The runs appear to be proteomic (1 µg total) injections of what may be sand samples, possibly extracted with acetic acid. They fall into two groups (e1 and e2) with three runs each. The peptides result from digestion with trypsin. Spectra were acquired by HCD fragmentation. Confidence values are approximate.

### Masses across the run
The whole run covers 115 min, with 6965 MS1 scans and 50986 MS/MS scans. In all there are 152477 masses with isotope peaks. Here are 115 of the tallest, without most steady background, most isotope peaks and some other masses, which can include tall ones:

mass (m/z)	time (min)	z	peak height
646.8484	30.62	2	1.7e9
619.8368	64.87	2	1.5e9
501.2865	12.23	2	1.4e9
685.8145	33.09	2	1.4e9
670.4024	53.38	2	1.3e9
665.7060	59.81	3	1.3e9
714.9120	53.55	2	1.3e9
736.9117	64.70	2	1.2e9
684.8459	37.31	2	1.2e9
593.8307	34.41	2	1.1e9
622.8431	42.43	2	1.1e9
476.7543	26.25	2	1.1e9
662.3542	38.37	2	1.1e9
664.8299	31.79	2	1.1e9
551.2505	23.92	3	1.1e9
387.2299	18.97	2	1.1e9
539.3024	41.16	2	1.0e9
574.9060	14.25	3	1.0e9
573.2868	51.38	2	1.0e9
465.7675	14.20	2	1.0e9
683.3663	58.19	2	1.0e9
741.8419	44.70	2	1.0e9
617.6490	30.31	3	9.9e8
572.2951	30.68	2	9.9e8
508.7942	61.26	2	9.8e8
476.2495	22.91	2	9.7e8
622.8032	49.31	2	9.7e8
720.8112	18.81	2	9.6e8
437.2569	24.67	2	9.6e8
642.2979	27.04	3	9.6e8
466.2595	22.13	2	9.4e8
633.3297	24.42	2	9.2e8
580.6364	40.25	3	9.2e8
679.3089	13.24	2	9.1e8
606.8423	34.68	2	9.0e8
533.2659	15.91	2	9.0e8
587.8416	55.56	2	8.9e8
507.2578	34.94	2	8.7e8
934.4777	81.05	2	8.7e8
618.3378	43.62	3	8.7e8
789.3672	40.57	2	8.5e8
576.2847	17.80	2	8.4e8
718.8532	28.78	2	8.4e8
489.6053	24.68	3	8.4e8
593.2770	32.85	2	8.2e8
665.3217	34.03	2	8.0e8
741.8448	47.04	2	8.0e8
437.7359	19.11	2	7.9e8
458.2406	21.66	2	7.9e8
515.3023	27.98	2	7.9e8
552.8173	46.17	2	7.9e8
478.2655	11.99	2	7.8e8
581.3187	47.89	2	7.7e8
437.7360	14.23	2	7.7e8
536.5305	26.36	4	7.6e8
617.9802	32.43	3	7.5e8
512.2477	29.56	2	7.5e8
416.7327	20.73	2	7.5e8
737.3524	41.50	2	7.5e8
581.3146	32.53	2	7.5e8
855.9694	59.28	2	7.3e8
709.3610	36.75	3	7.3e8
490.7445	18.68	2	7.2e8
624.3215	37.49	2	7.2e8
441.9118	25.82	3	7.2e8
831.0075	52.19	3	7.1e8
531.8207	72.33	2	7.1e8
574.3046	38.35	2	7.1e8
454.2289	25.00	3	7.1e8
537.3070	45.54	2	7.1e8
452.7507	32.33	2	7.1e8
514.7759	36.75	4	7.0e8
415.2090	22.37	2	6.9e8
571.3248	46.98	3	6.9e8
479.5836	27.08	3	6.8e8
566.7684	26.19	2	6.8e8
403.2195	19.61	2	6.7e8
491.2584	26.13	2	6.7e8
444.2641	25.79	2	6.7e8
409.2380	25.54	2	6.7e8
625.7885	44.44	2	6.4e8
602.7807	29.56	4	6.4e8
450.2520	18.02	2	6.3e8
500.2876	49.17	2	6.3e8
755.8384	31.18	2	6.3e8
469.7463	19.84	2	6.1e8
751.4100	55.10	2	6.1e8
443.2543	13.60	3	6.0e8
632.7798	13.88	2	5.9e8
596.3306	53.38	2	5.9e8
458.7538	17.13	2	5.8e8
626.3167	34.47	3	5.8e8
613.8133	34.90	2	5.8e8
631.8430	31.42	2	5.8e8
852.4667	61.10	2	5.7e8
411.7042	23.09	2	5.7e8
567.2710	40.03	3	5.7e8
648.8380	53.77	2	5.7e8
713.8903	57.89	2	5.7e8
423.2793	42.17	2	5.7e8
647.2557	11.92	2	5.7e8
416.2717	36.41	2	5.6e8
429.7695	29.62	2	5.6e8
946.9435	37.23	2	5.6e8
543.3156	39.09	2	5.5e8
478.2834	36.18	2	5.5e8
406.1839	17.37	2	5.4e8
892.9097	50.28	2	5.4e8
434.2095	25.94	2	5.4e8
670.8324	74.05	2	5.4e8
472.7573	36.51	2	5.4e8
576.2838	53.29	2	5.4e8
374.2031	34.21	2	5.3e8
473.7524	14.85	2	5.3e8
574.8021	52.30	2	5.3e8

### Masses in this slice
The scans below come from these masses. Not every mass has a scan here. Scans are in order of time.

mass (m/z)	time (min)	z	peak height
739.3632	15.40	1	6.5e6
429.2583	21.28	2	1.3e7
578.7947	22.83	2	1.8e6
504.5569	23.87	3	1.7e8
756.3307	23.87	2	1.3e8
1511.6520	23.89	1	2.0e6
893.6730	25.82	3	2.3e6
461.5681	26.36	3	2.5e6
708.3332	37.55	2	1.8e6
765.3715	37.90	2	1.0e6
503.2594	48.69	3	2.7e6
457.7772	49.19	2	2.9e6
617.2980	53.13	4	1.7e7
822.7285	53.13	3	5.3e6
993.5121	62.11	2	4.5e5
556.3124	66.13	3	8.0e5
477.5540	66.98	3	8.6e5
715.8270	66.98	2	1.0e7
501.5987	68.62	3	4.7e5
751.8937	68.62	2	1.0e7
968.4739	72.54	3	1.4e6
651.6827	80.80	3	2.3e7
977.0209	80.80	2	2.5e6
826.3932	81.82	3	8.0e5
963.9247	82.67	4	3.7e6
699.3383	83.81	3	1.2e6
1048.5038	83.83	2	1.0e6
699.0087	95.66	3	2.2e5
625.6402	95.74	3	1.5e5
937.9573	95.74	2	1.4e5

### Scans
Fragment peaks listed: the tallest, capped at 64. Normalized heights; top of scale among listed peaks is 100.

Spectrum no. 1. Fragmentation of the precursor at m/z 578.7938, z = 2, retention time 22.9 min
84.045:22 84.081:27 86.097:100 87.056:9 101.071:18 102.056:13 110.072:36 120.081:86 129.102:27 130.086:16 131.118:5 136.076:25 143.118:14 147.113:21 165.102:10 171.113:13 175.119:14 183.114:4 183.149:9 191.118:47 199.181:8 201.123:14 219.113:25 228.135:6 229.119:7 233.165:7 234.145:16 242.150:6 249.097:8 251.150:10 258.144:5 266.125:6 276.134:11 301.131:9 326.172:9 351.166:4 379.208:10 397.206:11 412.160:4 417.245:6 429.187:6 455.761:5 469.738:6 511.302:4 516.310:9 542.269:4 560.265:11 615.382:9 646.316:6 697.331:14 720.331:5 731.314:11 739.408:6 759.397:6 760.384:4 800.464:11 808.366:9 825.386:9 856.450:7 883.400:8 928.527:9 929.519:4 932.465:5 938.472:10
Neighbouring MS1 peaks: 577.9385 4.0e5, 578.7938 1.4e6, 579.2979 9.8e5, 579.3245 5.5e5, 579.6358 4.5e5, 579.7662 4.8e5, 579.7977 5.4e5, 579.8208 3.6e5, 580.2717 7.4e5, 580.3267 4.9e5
Labelled peaks: 84.045 is imm Q-NH3, 84.081 is imm K-NH3, 86.097 is imm L/I, 101.071 is imm Q, 110.072 is imm H, 120.081 is imm F, 129.102 is y1-H2O, 130.086 is y1-NH3, 136.076 is imm Y, 147.113 is y1, 191.118 is a2, 219.113 is b2, 234.145 is y2, 242.150 is int. IQ, 266.125 is int. QH, 301.131 is int. HY, 379.208 is int. IQH, 397.206 is y3, 429.187 is int. QHY, 469.738 is y7(2+), 542.269 is y4-H2O, 560.265 is y4, 697.331 is y5, 760.384 is b6, 808.366 is y6-NH3, 825.386 is y6, 938.472 is y7
Possible peptides: {"AFIQHYYSK": "99%"}

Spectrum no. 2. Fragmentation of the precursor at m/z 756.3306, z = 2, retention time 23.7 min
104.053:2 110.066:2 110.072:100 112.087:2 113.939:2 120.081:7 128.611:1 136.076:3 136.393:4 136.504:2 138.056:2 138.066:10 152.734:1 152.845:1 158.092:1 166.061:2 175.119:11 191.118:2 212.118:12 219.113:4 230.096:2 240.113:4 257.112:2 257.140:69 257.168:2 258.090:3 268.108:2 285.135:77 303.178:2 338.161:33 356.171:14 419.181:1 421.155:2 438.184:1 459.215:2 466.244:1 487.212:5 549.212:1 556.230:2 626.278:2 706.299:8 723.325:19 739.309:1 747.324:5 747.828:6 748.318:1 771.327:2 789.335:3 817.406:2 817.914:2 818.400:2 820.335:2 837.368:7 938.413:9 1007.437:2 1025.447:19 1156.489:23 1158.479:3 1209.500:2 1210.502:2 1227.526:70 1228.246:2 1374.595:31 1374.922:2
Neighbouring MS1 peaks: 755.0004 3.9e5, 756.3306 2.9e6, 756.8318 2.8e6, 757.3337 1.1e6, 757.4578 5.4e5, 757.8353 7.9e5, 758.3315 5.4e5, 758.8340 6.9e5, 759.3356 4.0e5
Labelled peaks: 104.053 is imm M, 110.072 is imm H, 112.087 is imm R-NH3, 120.081 is imm F, 136.076 is imm Y, 158.092 is y1-NH3, 175.119 is y1, 191.118 is int. FA-CO, 219.113 is int. FA, 230.096 is int. PC(cam)-CO, 257.140 is a2, 258.090 is int. PC(cam), 285.135 is b2, 303.178 is y2, 338.161 is b3-H2O, 356.171 is b3, 421.155 is int. PC(cam)Y, 459.215 is a4, 466.244 is y3, 487.212 is b4, 549.212 is int. PC(cam)YQ, 556.230 is b5-H2O, 626.278 is y4, 706.299 is y5-NH3, 723.325 is y5, 747.324 is parent-H2O(2+), 747.828 is parent-H2O(2+) isotope, 771.327 is b7-H2O, 789.335 is b7, 820.335 is y6-NH3, 837.368 is y6, 938.413 is y7, 1007.437 is y8-H2O, 1025.447 is y8, 1156.489 is y9, 1210.502 is y10-NH3, 1227.526 is y10, 1374.595 is y11
Possible peptides: {"HFAMSTNPC(cam)YQR": "99%"}

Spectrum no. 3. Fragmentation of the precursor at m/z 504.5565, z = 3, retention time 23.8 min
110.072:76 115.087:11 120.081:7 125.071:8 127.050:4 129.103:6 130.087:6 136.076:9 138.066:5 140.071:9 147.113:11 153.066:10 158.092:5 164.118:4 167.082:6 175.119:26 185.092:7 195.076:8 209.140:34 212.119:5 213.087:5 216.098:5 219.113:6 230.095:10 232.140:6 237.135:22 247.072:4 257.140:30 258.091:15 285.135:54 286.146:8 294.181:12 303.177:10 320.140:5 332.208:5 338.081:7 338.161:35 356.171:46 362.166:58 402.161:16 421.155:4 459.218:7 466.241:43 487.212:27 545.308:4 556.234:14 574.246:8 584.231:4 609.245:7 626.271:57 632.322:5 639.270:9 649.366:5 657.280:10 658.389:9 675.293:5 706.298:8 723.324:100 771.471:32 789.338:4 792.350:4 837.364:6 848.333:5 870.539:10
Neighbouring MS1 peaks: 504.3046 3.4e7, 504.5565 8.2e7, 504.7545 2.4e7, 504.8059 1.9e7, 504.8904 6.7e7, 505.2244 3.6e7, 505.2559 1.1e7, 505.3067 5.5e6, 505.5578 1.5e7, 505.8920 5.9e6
Same neutral mass as scan 2, at another charge and at about the same time. The peaks in common include scan 2's b4, b7, y1, y2, y3, y4, y5 and y6.
Labelled peaks: 110.072 is imm H, 120.081 is imm F, 136.076 is imm Y, 158.092 is y1-NH3, 175.119 is y1, 216.098 is int. TN, 219.113 is int. FA, 230.095 is int. PC(cam)-CO, 257.140 is a2, 258.091 is int. PC(cam), 285.135 is b2, 303.177 is y2, 338.161 is b3-H2O, 356.171 is b3, 362.166 is y5(2+), 421.155 is int. PC(cam)Y, 459.218 is a4, 466.241 is y3, 487.212 is b4, 556.234 is b5-H2O, 574.246 is b5, 609.245 is y4-NH3, 626.271 is y4, 657.280 is b6-H2O, 675.293 is b6, 706.298 is y5-NH3, 723.324 is y5, 789.338 is b7, 837.364 is y6
Possible peptides: {"HFAMSTNPC(cam)YQR": "99%"}
Probably mixed in: HVILLAEGR [z=2] - 232.140 is y2, 237.135 is b2, 545.308 is y5, 658.389 is y6, 771.471 is y7, 870.539 is y8

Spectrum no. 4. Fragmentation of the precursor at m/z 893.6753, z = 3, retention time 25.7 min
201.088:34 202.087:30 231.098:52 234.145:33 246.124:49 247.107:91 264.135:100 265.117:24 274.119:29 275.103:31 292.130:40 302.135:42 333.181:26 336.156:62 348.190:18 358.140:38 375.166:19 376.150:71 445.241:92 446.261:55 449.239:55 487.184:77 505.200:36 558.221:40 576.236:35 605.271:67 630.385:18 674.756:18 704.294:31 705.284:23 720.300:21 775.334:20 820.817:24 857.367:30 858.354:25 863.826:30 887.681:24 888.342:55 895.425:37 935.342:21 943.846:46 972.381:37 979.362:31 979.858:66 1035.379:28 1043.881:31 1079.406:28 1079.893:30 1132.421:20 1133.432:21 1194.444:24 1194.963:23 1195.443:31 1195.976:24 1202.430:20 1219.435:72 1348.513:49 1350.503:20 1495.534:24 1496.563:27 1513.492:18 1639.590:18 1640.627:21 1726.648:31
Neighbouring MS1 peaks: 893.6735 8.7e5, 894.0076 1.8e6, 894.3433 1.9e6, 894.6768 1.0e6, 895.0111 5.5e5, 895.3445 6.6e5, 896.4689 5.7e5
Labelled peaks: 201.088 is int. EA, 231.098 is int. TE, 234.145 is y2, 247.107 is int. YT-H2O, 264.135 is a2, 265.117 is int. YT, 274.119 is b2-H2O, 275.103 is b2-NH3, 292.130 is b2, 302.135 is int. TEA, 348.190 is y3, 375.166 is b3-H2O, 376.150 is b3-NH3, 445.241 is y4, 505.200 is b4-NH3, 576.236 is b5-NH3, 605.271 is y5, 674.756 is y11(2+), 704.294 is b6-H2O, 705.284 is b6-NH3, 720.300 is y6, 775.334 is b7-H2O, 857.367 is y7, 863.826 is y15(2+), 887.681 is parent-H2O(3+), 935.342 is b8-H2O, 943.846 is y16(2+), 972.381 is y8, 979.362 is y17(2+), 979.858 is y17(2+) isotope, 1035.379 is y18-NH3(2+), 1043.881 is y18(2+), 1079.406 is y19(2+), 1132.421 is y9, 1133.432 is y9 isotope, 1194.444 is y21(2+), 1202.430 is y10-NH3, 1219.435 is y10, 1348.513 is y11, 1495.534 is y12, 1639.590 is y14, 1726.648 is y15
Possible peptides: {"QYTEAEAC(cam)SGSFESC(cam)DHDC(cam)PNSK": "99%"}

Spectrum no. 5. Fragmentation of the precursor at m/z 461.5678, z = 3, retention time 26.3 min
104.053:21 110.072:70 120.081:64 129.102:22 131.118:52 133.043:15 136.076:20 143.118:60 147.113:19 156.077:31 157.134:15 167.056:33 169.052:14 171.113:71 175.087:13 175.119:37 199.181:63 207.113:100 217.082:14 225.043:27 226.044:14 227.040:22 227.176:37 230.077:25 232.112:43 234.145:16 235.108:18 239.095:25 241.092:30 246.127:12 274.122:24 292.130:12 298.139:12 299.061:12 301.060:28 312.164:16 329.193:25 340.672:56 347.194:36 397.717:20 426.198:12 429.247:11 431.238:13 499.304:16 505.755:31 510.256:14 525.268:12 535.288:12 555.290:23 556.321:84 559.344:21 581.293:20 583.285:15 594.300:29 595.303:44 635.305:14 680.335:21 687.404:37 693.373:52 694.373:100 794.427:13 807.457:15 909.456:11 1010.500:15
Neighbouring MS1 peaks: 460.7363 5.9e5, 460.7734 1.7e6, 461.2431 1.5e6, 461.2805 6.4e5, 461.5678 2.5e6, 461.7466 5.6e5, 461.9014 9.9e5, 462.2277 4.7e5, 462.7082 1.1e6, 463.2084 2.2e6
Labelled peaks: 110.072 is imm H, 133.043 is imm C(cam), 175.119 is y1, 246.127 is a2, 274.122 is b2, 312.164 is y3-NH3, 329.193 is y3, 347.194 is y7(2+), 397.717 is y8(2+), 499.304 is y5, 505.755 is y10(2+), 555.290 is y11(2+), 556.321 is y6, 635.305 is y12(2+), 693.373 is y7, 794.427 is y8, 909.456 is y9, 1010.500 is y10
Possible peptides: {"LC(cam)VTDTHGGLPGR": "99%"}

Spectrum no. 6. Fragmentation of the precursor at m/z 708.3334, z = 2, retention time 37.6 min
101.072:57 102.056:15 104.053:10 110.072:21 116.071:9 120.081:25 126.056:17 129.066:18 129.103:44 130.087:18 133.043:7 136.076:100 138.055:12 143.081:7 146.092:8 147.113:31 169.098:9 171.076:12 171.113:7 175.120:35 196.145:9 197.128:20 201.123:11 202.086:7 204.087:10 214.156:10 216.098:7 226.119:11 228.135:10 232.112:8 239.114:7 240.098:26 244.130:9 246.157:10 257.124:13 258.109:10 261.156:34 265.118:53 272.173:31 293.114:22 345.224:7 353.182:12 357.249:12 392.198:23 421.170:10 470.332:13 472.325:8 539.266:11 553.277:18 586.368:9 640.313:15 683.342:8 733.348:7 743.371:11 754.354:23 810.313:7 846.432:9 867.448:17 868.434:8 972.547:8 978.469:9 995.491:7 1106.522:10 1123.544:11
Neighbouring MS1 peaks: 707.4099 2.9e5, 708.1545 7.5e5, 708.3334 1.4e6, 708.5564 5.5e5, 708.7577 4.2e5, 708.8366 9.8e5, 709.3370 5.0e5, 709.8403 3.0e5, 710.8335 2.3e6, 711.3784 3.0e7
Labelled peaks: 101.072 is imm Q, 102.056 is imm E, 104.053 is imm M, 120.081 is imm F, 129.103 is y1-H2O, 130.087 is y1-NH3, 136.076 is imm Y, 147.113 is y1, 216.098 is int. NT, 228.135 is int. LN, 240.098 is int. EQ-H2O, 244.130 is y2-NH3, 257.124 is int. QQ, 258.109 is int. EQ, 261.156 is y2, 265.118 is a2, 293.114 is b2, 392.198 is y3, 421.170 is b3, 539.266 is y4, 553.277 is y9-H2O(2+), 640.313 is y5, 754.354 is y6, 867.448 is y7, 978.469 is y8-NH3, 995.491 is y8, 1106.522 is y9-NH3, 1123.544 is y9
Possible peptides: {"YEQQLNTFMNK": "99%"}

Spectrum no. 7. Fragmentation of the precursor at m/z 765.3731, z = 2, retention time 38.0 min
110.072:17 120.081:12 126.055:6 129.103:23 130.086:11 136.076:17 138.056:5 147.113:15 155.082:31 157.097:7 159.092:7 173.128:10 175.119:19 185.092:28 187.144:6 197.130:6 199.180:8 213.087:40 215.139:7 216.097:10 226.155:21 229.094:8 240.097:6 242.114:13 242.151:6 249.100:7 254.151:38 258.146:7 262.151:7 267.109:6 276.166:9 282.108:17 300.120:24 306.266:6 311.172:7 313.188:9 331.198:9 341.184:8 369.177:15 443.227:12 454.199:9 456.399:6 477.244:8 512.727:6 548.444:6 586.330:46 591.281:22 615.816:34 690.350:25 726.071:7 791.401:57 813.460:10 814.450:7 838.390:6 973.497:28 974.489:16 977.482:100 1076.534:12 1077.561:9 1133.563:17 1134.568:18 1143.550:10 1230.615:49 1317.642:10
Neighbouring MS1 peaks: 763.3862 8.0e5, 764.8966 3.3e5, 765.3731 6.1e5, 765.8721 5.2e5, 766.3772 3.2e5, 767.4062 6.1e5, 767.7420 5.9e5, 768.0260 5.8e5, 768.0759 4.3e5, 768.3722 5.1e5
Labelled peaks: 129.103 is int. GV-CO, 155.082 is int. PG, 157.097 is int. GV, 159.092 is imm W, 175.119 is y1, 185.092 is a2, 213.087 is b2, 216.097 is int. NT, 242.114 is int. SPG, 254.151 is int. PGV, 262.151 is y2, 282.108 is b3-H2O, 300.120 is b3, 341.184 is int. SPGV, 454.199 is b5, 477.244 is y4, 591.281 is y5, 615.816 is y11(2+), 690.350 is y6, 791.401 is y7, 977.482 is y8, 1076.534 is y9, 1133.563 is y10, 1134.568 is y10 isotope, 1230.615 is y11, 1317.642 is y12
Possible peptides: {"DPSPGVWTVNTNSR": "99%"}

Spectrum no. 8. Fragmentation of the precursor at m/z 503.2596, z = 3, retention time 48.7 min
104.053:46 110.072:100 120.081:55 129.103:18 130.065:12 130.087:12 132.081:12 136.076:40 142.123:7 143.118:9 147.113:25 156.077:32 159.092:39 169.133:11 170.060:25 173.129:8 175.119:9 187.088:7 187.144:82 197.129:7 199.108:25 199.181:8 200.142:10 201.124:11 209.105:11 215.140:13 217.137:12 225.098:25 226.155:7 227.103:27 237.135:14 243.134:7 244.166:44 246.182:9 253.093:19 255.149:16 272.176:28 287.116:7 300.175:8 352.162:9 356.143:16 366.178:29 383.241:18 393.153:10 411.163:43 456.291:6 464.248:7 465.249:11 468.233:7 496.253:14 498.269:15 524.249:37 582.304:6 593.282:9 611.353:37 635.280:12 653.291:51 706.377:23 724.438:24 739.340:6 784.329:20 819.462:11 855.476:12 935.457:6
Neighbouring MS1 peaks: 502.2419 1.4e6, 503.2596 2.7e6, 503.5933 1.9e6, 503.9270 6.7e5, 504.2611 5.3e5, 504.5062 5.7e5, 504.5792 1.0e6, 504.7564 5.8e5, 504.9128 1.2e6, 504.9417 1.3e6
Labelled peaks: 104.053 is imm M, 110.072 is imm H, 129.103 is y1-H2O, 130.087 is y1-NH3, 147.113 is y1, 225.098 is b2, 246.182 is y2, 352.162 is int. DHV, 366.178 is int. LDH, 383.241 is y3, 393.153 is b4-H2O, 411.163 is b4, 465.249 is int. LDHV, 496.253 is a5, 498.269 is y4, 524.249 is b5, 611.353 is y5, 635.280 is b6-H2O, 653.291 is b6, 724.438 is y6, 784.329 is b7, 855.476 is y7
Possible peptides: {"HSADIEMILDHVK": "99%"}

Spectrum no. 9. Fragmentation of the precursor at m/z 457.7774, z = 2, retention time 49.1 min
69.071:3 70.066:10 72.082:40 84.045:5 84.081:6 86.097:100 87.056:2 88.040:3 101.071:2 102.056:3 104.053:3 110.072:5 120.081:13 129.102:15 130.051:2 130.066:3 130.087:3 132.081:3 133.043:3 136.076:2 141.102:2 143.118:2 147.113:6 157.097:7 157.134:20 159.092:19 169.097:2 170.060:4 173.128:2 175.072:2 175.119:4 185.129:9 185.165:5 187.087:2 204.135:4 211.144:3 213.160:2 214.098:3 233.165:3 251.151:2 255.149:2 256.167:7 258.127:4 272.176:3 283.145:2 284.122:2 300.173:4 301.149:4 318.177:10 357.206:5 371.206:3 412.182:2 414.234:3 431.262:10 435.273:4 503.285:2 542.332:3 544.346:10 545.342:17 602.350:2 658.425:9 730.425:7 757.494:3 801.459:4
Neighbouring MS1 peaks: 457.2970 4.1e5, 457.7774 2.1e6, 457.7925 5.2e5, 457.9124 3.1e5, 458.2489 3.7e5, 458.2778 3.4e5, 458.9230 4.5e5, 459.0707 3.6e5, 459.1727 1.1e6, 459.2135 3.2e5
Labelled peaks: 84.081 is imm K-NH3, 86.097 is imm L/I, 87.056 is imm N, 129.102 is y1-H2O, 130.087 is y1-NH3, 147.113 is y1, 157.134 is a2, 159.092 is imm W, 185.129 is b2, 204.135 is y2, 272.176 is int. WL-CO, 300.173 is int. WL, 301.149 is y3-NH3, 318.177 is y3, 357.206 is y6-NH3(2+), 371.206 is b3, 414.234 is y4-NH3, 431.262 is y4, 544.346 is y5, 730.425 is y6, 801.459 is y7
Possible peptides: {"IAWLLNGK": "99%"}

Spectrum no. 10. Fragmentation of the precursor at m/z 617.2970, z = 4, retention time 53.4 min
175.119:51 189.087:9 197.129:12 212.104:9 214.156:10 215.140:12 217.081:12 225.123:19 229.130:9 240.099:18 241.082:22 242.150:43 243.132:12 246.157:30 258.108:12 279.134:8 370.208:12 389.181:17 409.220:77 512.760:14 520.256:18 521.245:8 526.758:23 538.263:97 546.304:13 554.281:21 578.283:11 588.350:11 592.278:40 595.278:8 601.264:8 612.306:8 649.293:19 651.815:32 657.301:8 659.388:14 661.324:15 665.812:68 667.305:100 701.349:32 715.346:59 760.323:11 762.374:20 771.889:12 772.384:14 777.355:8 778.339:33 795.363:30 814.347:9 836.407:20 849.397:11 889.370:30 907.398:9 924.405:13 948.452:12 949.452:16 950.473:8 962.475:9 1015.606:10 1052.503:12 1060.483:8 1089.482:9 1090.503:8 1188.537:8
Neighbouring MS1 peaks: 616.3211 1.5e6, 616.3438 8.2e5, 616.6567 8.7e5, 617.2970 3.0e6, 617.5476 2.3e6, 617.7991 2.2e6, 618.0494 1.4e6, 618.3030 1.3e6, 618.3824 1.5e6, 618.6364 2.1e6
Labelled peaks: 175.119 is y1, 214.156 is a2, 215.140 is int. LE-CO, 225.123 is b2-NH3, 229.130 is y2-NH3, 240.099 is int. EQ-H2O, 242.150 is b2, 243.132 is int. LE, 246.157 is y2, 258.108 is int. EQ, 370.208 is b3, 389.181 is y6-H2O(2+), 409.220 is y3, 520.256 is y4-H2O, 526.758 is b8(2+), 538.263 is y4, 592.278 is b9(2+), 649.293 is y5-H2O, 657.301 is b10-NH3(2+), 665.812 is b10(2+), 667.305 is y5, 715.346 is b11(2+), 771.889 is b12(2+), 777.355 is y6-H2O, 778.339 is y6-NH3, 795.363 is y6, 836.407 is b13(2+), 924.405 is y7, 1052.503 is b8
Possible peptides: {"LQQFFNHHMFVLEQEEYAR": "99%"}

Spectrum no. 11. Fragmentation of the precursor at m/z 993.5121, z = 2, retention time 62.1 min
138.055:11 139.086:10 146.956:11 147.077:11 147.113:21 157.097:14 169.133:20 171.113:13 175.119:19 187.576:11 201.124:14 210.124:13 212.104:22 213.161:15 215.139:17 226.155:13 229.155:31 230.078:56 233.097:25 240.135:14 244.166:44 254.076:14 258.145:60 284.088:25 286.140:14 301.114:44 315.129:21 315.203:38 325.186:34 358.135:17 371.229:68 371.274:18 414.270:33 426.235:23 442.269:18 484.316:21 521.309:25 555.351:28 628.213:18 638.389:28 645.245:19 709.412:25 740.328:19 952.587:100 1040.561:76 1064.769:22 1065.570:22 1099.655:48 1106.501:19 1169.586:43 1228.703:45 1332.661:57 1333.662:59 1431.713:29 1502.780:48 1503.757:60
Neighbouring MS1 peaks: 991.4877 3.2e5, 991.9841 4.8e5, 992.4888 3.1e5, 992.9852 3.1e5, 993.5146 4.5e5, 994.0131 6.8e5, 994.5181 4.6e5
Labelled peaks: 147.113 is y1, 226.155 is y2-H2O, 230.078 is b2, 244.166 is y2, 284.088 is b3-NH3, 301.114 is b3, 315.129 is int. DAGA, 315.203 is y3, 325.186 is int. PVQ, 358.135 is b4, 414.270 is y4, 426.235 is int. PVQT, 442.269 is int. VQTI, 628.213 is b7-NH3, 638.389 is int. PVQTIV, 645.245 is b7, 740.328 is b8-H2O, 952.587 is y9, 1099.655 is y10, 1228.703 is y11
Possible peptides: {"NDAGADTLEFPVQTIVAPK": "99%"}

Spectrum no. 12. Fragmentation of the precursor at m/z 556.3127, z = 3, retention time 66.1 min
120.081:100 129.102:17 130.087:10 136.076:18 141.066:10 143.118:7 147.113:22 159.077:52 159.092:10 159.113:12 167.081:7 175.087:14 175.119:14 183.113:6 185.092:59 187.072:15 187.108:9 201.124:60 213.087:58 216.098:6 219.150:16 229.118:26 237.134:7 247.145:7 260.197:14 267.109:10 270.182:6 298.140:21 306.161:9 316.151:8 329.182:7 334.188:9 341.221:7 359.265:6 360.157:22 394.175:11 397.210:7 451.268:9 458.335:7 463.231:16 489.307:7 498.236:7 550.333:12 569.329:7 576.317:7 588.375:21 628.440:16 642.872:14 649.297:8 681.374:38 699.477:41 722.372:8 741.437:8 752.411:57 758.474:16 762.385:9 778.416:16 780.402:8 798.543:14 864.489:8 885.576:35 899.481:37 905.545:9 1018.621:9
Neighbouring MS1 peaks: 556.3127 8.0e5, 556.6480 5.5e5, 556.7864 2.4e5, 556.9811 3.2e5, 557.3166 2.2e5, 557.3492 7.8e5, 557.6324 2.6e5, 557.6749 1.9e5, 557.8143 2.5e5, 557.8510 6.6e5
Labelled peaks: 120.081 is imm F, 129.102 is y1-H2O, 130.087 is y1-NH3, 147.113 is y1, 159.077 is a2, 187.072 is b2, 260.197 is y2, 316.151 is b6-H2O(2+), 329.182 is int. INT, 334.188 is int. PVH, 463.231 is int. PVHE, 576.317 is int. PVHEL, 588.375 is y5, 642.872 is y11(2+), 649.297 is b6, 758.474 is y7, 762.385 is b7, 905.545 is y8, 1018.621 is y9
Possible peptides: {"DAPVHELFGINTILK": "99%"}

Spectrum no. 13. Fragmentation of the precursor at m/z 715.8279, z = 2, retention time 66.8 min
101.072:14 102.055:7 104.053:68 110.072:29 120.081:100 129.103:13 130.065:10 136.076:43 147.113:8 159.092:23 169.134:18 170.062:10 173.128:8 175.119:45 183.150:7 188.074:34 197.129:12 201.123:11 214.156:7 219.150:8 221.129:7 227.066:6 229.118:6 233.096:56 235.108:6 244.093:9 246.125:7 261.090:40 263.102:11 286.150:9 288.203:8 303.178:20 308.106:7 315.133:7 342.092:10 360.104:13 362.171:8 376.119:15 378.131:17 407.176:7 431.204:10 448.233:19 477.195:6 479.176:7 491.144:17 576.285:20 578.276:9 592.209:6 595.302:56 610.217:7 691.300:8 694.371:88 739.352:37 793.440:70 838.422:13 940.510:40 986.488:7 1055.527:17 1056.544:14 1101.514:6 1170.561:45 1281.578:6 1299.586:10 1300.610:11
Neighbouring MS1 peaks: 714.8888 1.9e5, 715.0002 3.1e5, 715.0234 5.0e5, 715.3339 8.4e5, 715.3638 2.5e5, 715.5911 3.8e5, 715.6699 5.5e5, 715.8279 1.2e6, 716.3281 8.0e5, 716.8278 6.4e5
Labelled peaks: 102.055 is imm E, 104.053 is imm M, 120.081 is imm F, 175.119 is y1, 233.096 is a2, 235.108 is int. DF-CO, 261.090 is b2, 263.102 is int. DF, 288.203 is y2, 308.106 is int. FC(cam), 342.092 is int. EDD-H2O, 360.104 is int. EDD, 362.171 is int. DFV, 376.119 is b3, 378.131 is int. DDF, 407.176 is int. VFC(cam), 431.204 is y3-NH3, 448.233 is y3, 477.195 is int. DDFV, 491.144 is b4, 578.276 is y4-NH3, 595.302 is y4, 694.371 is y5, 793.440 is y6, 940.510 is y7, 1055.527 is y8, 1170.561 is y9
Possible peptides: {"MEDDFVVFC(cam)IR": "99%"}

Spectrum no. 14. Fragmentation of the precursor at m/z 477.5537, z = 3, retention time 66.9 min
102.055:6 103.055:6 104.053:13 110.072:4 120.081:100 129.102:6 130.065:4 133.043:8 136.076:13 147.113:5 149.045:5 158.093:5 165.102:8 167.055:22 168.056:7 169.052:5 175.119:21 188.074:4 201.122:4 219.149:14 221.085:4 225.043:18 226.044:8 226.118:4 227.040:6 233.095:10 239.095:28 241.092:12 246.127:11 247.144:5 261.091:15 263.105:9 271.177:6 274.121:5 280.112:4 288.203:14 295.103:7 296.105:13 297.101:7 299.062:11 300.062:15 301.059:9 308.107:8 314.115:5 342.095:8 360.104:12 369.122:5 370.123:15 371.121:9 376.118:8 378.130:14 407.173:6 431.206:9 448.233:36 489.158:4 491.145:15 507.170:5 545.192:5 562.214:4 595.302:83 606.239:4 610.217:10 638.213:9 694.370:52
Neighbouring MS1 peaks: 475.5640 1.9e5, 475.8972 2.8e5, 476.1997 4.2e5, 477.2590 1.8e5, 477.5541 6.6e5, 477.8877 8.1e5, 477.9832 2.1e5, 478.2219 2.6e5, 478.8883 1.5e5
Same neutral mass as scan 13, at another charge and at about the same time. Shared peaks include that scan's b2, b3, b4, y1, y2, y3, y4 and y5.
Labelled peaks: 102.055 is imm E, 104.053 is imm M, 120.081 is imm F, 133.043 is imm C(cam), 158.093 is y1-NH3, 175.119 is y1, 219.149 is int. FV-CO, 233.095 is a2, 246.127 is int. C(cam)I-CO, 247.144 is int. FV, 261.091 is b2, 263.105 is int. DF, 271.177 is y2-NH3, 274.121 is int. C(cam)I, 280.112 is int. FC(cam)-CO, 288.203 is y2, 308.107 is int. FC(cam), 342.095 is int. EDD-H2O, 360.104 is int. EDD, 376.118 is b3, 378.130 is int. DDF, 407.173 is int. VFC(cam), 431.206 is y3-NH3, 448.233 is y3, 491.145 is b4, 507.170 is int. EDDF, 595.302 is y4, 610.217 is a5, 638.213 is b5, 694.370 is y5
Possible peptides: {"MEDDFVVFC(cam)IR": "99%"}

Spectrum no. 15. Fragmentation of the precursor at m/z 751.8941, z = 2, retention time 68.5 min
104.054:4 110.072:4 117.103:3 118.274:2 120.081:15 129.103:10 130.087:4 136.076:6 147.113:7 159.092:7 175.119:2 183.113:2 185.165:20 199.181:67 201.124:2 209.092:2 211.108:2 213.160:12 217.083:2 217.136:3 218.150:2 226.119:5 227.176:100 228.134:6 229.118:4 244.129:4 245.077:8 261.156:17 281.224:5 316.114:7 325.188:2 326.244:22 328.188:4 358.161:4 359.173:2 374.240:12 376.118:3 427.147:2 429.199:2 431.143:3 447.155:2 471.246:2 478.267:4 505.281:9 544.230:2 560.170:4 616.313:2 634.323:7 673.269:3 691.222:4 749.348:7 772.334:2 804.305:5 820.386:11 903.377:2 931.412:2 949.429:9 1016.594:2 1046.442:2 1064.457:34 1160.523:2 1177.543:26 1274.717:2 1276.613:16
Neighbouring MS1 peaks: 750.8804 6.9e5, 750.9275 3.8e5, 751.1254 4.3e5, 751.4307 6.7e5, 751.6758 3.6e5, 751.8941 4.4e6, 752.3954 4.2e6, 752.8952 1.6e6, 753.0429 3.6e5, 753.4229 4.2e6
Labelled peaks: 104.054 is imm M, 129.103 is y1-H2O, 130.087 is y1-NH3, 147.113 is y1, 185.165 is int. LV-CO, 199.181 is a2, 201.124 is int. LD-CO, 213.160 is int. LV, 217.083 is int. DE-CO, 227.176 is b2, 228.134 is int. LN, 229.118 is int. LD, 244.129 is y2-NH3, 245.077 is int. DE, 261.156 is y2, 316.114 is int. DEA, 326.244 is b3, 328.188 is int. VLD, 358.161 is int. LDE, 359.173 is int. MLN, 374.240 is y3, 376.118 is int. DEM, 429.199 is int. LDEA, 431.143 is int. DEAD, 447.155 is int. ADEM, 505.281 is y4, 616.313 is y5-H2O, 634.323 is y5, 749.348 is y6, 820.386 is y7, 931.412 is y8-H2O, 949.429 is y8, 1046.442 is y9-H2O, 1064.457 is y9, 1160.523 is y10-NH3, 1177.543 is y10, 1276.613 is y11
Possible peptides: {"LLVLDEADEMLNK": "99%"}

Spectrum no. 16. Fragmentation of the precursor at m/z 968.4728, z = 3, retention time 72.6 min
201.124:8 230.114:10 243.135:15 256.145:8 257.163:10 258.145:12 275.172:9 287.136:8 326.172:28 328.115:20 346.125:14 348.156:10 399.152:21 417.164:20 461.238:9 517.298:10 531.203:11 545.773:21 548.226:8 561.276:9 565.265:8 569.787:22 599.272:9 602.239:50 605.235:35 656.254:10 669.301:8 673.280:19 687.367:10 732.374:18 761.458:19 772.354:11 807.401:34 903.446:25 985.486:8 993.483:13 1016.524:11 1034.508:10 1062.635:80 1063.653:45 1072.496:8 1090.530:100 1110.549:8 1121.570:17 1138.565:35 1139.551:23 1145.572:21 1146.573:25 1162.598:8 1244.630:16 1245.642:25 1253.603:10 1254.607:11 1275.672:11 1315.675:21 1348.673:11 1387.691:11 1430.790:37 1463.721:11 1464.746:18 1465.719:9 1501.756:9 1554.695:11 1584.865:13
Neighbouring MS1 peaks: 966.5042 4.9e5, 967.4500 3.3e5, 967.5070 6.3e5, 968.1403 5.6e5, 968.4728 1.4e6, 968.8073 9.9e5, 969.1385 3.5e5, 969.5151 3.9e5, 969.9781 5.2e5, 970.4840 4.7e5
Labelled peaks: 257.163 is y2-H2O, 258.145 is y2-NH3, 275.172 is y2, 326.172 is int. PID, 348.156 is b3, 461.238 is b4, 545.773 is y9(2+), 561.276 is b10-NH3(2+), 569.787 is b10(2+), 669.301 is int. PWGQEA, 732.374 is b13(2+), 807.401 is y7, 993.483 is y8, 1090.530 is y9, 1138.565 is b10, 1253.603 is y10, 1254.607 is y10 isotope, 1463.721 is b13, 1554.695 is y12
Possible peptides: {"SPYLLQHANNPIDWYPWGQEAFQK via the M+1 peak": "90%"}

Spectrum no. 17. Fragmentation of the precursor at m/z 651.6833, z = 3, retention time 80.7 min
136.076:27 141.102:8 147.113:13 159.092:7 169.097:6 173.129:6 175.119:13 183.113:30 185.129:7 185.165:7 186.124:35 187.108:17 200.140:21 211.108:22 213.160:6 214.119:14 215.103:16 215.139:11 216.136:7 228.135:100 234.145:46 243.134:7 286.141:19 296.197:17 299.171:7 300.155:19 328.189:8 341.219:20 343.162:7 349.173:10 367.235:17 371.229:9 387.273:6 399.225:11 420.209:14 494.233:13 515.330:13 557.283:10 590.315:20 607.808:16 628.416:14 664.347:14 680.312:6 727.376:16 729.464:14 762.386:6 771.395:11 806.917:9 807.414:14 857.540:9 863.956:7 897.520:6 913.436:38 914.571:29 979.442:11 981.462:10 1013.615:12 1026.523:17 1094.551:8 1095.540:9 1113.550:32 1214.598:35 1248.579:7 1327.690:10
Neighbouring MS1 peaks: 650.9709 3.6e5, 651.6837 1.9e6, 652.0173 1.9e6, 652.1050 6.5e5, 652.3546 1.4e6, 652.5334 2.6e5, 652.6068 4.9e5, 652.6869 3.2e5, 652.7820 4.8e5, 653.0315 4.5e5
Labelled peaks: 147.113 is y1, 185.129 is int. LA, 185.165 is int. VL-CO, 187.108 is int. DV-CO, 200.140 is a2, 211.108 is b2-NH3, 213.160 is int. VL, 215.103 is int. DV, 215.139 is int. LT, 216.136 is y2-H2O, 228.135 is b2, 234.145 is y2, 286.141 is int. ADV, 299.171 is int. NLA, 300.155 is int. LAD, 328.189 is int. DVL, 341.219 is b3, 349.173 is y3, 399.225 is int. LADV, 420.209 is y4, 557.283 is y11(2+), 590.315 is y6, 607.808 is y12(2+), 664.347 is y13(2+), 727.376 is y7, 762.386 is y15-H2O(2+), 771.395 is y15(2+), 806.917 is y16(2+), 807.414 is y16(2+) isotope, 913.436 is y9, 1026.523 is y10, 1095.540 is y11-H2O, 1113.550 is y11, 1214.598 is y12, 1327.690 is y13
Possible peptides: {"LNLADVLTSLGEHGIADSK": "99%"}
Probably mixed in: NVDGSAVHPTVDVTSLVGQTLQLVR [z=4] - 175.119 is y1, 214.119 is b2, 387.273 is y3, 515.330 is y4, 628.416 is y5, 729.464 is y6, 1013.615 is y9

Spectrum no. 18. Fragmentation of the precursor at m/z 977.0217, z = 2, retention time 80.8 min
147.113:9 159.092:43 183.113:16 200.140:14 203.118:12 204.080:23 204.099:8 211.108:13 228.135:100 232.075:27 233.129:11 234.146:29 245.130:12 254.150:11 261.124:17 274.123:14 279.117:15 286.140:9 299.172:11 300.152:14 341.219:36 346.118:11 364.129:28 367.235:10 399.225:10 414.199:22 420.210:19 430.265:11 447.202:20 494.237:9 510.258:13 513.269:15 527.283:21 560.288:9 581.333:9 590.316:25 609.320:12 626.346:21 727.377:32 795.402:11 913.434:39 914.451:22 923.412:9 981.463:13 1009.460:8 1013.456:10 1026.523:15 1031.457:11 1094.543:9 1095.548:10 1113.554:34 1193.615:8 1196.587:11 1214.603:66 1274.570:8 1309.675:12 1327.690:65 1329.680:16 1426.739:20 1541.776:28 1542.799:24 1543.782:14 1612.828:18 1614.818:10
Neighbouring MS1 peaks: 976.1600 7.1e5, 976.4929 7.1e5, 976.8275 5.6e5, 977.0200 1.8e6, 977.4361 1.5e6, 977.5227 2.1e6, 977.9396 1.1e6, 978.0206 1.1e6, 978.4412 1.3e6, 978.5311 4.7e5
Same neutral mass as scan 17, in a different charge state and at about the same time. The peaks in common include that scan's y4, y6, y7, y9, y10, y11, y12 and y13.
Labelled peaks: 147.113 is y1, 200.140 is a2, 211.108 is b2-NH3, 228.135 is b2, 234.146 is y2, 286.140 is int. ADV, 299.172 is int. NLA, 341.219 is b3, 399.225 is int. LADV, 414.199 is int. NLAD, 420.210 is y4, 510.258 is b5-NH3, 527.283 is b5, 590.316 is y6, 609.320 is b6-NH3, 626.346 is b6, 727.377 is y7, 913.434 is y9, 1026.523 is y10, 1095.548 is y11-H2O, 1113.554 is y11, 1196.587 is y12-H2O, 1214.603 is y12, 1309.675 is y13-H2O, 1327.690 is y13, 1426.739 is y14, 1541.776 is y15, 1612.828 is y16
Possible peptides: {"LNLADVLTSLGEHGIADSK": "99%"}

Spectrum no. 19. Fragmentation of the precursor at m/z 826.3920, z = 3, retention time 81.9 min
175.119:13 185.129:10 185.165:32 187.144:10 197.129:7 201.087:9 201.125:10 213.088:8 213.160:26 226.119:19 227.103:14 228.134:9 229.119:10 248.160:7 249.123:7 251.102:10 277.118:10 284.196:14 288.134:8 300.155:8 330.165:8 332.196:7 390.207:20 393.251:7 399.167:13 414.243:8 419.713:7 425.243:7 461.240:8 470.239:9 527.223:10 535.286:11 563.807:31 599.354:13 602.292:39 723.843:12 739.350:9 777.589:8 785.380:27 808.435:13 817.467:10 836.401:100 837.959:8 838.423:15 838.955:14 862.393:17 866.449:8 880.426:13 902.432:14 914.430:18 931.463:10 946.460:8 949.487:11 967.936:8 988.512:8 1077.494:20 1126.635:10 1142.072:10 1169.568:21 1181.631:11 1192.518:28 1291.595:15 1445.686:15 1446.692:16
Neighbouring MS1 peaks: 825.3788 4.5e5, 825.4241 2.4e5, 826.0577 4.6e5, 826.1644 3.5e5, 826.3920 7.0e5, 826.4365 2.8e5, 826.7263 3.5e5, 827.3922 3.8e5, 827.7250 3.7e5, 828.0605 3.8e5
Labelled peaks: 175.119 is y1, 185.165 is a2, 213.160 is b2, 284.196 is b3, 300.155 is int. VAE, 390.207 is y3, 602.292 is y5, 739.350 is y6, 836.401 is y7, 949.487 is y8, 1169.568 is y10, 1445.686 is y12, 1446.692 is y12 isotope
Possible peptides: {"LVAEMMN(deam)EIFEGYIPHPDTNR": "45%", "LVAEMMNEIFEGYIPHPDTNR via the M+1 peak": "40%"}

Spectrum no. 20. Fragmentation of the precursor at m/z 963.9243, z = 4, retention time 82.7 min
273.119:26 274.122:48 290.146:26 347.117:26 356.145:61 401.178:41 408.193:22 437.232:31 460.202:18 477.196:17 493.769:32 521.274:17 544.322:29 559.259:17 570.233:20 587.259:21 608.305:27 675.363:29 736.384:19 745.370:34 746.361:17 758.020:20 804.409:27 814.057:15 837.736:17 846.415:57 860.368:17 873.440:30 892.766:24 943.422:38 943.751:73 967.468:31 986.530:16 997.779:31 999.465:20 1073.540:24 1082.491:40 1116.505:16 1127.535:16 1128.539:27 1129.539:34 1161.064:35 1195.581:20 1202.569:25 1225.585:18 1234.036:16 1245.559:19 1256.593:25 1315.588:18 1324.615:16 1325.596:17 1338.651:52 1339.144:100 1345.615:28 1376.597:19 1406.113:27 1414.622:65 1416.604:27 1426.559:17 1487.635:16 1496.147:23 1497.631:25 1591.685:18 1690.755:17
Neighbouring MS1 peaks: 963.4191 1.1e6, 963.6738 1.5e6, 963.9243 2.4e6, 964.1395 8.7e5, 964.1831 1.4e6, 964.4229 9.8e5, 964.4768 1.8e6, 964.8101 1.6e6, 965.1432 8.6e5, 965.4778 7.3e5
Labelled peaks: 273.119 is b3, 401.178 is b4, 408.193 is y3, 460.202 is int. WC(cam)I, 477.196 is int. PTYD, 521.274 is y4, 559.259 is a5, 570.233 is b5-NH3, 587.259 is b5, 608.305 is y5, 745.370 is y6, 846.415 is y7, 860.368 is b7, 943.422 is y23(3+), 943.751 is y23(3+) isotope, 997.779 is y24(3+), 1073.540 is y9, 1202.569 is y10, 1234.036 is y20(2+), 1315.588 is y21(2+), 1406.113 is y23-NH3(2+), 1414.622 is y23(2+), 1487.635 is y24-NH3(2+), 1496.147 is y24(2+)
Possible peptides: {"TGNQWC(cam)IYPTYDYTHC(cam)LC(cam)DSIENITHSLC(cam)TK via the M+2 peak": "90%"}

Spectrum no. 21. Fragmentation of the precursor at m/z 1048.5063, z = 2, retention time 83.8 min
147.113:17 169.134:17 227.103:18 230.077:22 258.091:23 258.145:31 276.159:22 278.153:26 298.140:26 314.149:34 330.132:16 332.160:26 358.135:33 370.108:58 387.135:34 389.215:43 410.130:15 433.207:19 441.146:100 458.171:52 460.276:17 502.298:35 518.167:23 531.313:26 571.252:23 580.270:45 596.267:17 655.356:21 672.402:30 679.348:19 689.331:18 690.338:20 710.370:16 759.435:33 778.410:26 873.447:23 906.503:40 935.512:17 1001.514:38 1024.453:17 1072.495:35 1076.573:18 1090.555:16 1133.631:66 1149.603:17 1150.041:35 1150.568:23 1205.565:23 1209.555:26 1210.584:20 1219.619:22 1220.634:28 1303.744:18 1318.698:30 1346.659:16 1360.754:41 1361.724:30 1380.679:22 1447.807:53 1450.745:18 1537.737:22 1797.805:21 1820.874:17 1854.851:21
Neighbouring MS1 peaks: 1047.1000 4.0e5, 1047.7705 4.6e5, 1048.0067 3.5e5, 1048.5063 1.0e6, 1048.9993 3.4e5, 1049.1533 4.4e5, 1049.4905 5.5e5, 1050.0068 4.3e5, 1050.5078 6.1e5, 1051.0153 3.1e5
Labelled peaks: 147.113 is y1, 230.077 is b2, 258.145 is y2-NH3, 358.135 is b3, 389.215 is y4, 502.298 is y5, 518.167 is b4, 672.402 is y7, 759.435 is y8, 906.503 is y9, 1133.631 is y12, 1303.744 is y14, 1360.754 is y15
Possible peptides: {"DNQC(cam)MSGGLGGLFSGLLGGQK": "99%"}

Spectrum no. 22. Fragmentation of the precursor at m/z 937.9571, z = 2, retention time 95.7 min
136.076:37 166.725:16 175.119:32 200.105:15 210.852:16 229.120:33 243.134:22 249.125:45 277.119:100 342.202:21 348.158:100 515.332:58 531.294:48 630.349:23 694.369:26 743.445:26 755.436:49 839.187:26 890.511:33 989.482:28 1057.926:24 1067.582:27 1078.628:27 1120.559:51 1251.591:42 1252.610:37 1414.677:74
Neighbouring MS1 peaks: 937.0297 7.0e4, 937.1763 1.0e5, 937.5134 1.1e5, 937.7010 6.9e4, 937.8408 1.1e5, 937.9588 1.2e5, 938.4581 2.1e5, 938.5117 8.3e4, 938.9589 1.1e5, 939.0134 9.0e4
Labelled peaks: 136.076 is imm Y, 175.119 is y1, 229.120 is int. ID, 249.125 is a2, 277.119 is b2, 348.158 is b3, 515.332 is y4, 630.349 is y5, 743.445 is y6, 890.511 is y7, 1120.559 is y9, 1251.591 is y10, 1414.677 is y11
Possible peptides: {"FEAIYMDDFIDNLLR": "99%"}

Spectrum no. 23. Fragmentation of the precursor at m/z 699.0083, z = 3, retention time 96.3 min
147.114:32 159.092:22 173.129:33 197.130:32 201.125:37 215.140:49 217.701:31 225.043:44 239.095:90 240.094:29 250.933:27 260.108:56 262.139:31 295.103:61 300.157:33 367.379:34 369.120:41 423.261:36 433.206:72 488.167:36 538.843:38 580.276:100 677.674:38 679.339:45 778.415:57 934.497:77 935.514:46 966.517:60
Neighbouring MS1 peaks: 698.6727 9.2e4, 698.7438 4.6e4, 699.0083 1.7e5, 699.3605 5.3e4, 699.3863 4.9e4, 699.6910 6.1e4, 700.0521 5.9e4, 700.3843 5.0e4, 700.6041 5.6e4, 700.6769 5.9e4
Labelled peaks: no assignments
Possible peptides: none found

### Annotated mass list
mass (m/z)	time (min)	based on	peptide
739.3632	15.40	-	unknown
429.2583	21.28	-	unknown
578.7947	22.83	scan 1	AFIQHYYSK
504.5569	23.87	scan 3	HFAMSTNPC(cam)YQR
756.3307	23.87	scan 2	HFAMSTNPC(cam)YQR
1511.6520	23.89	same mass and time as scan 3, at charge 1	HFAMSTNPC(cam)YQR
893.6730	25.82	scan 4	QYTEAEAC(cam)SGSFESC(cam)DHDC(cam)PNSK
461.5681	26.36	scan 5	LC(cam)VTDTHGGLPGR
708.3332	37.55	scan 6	YEQQLNTFMNK
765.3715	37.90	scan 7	DPSPGVWTVNTNSR
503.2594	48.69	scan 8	HSADIEMILDHVK
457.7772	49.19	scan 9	IAWLLNGK
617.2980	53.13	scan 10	LQQFFNHHMFVLEQEEYAR
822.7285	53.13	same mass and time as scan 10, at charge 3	LQQFFNHHMFVLEQEEYAR
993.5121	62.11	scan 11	NDAGADTLEFPVQTIVAPK
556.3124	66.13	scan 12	DAPVHELFGINTILK
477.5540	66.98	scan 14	MEDDFVVFC(cam)IR
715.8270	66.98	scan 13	MEDDFVVFC(cam)IR
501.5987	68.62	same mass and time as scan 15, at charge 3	LLVLDEADEMLNK
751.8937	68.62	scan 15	LLVLDEADEMLNK
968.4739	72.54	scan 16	SPYLLQHANNPIDWYPWGQEAFQK via the M+1 peak
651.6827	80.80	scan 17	LNLADVLTSLGEHGIADSK
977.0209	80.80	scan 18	LNLADVLTSLGEHGIADSK
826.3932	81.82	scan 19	LVAEMMN(deam)EIFEGYIPHPDTNR (uncertain)
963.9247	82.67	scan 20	TGNQWC(cam)IYPTYDYTHC(cam)LC(cam)DSIENITHSLC(cam)TK via the M+2 peak
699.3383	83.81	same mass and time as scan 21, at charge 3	DNQC(cam)MSGGLGGLFSGLLGGQK
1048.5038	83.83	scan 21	DNQC(cam)MSGGLGGLFSGLLGGQK
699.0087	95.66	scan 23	unknown
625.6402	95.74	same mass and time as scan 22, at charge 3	FEAIYMDDFIDNLLR
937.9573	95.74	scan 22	FEAIYMDDFIDNLLR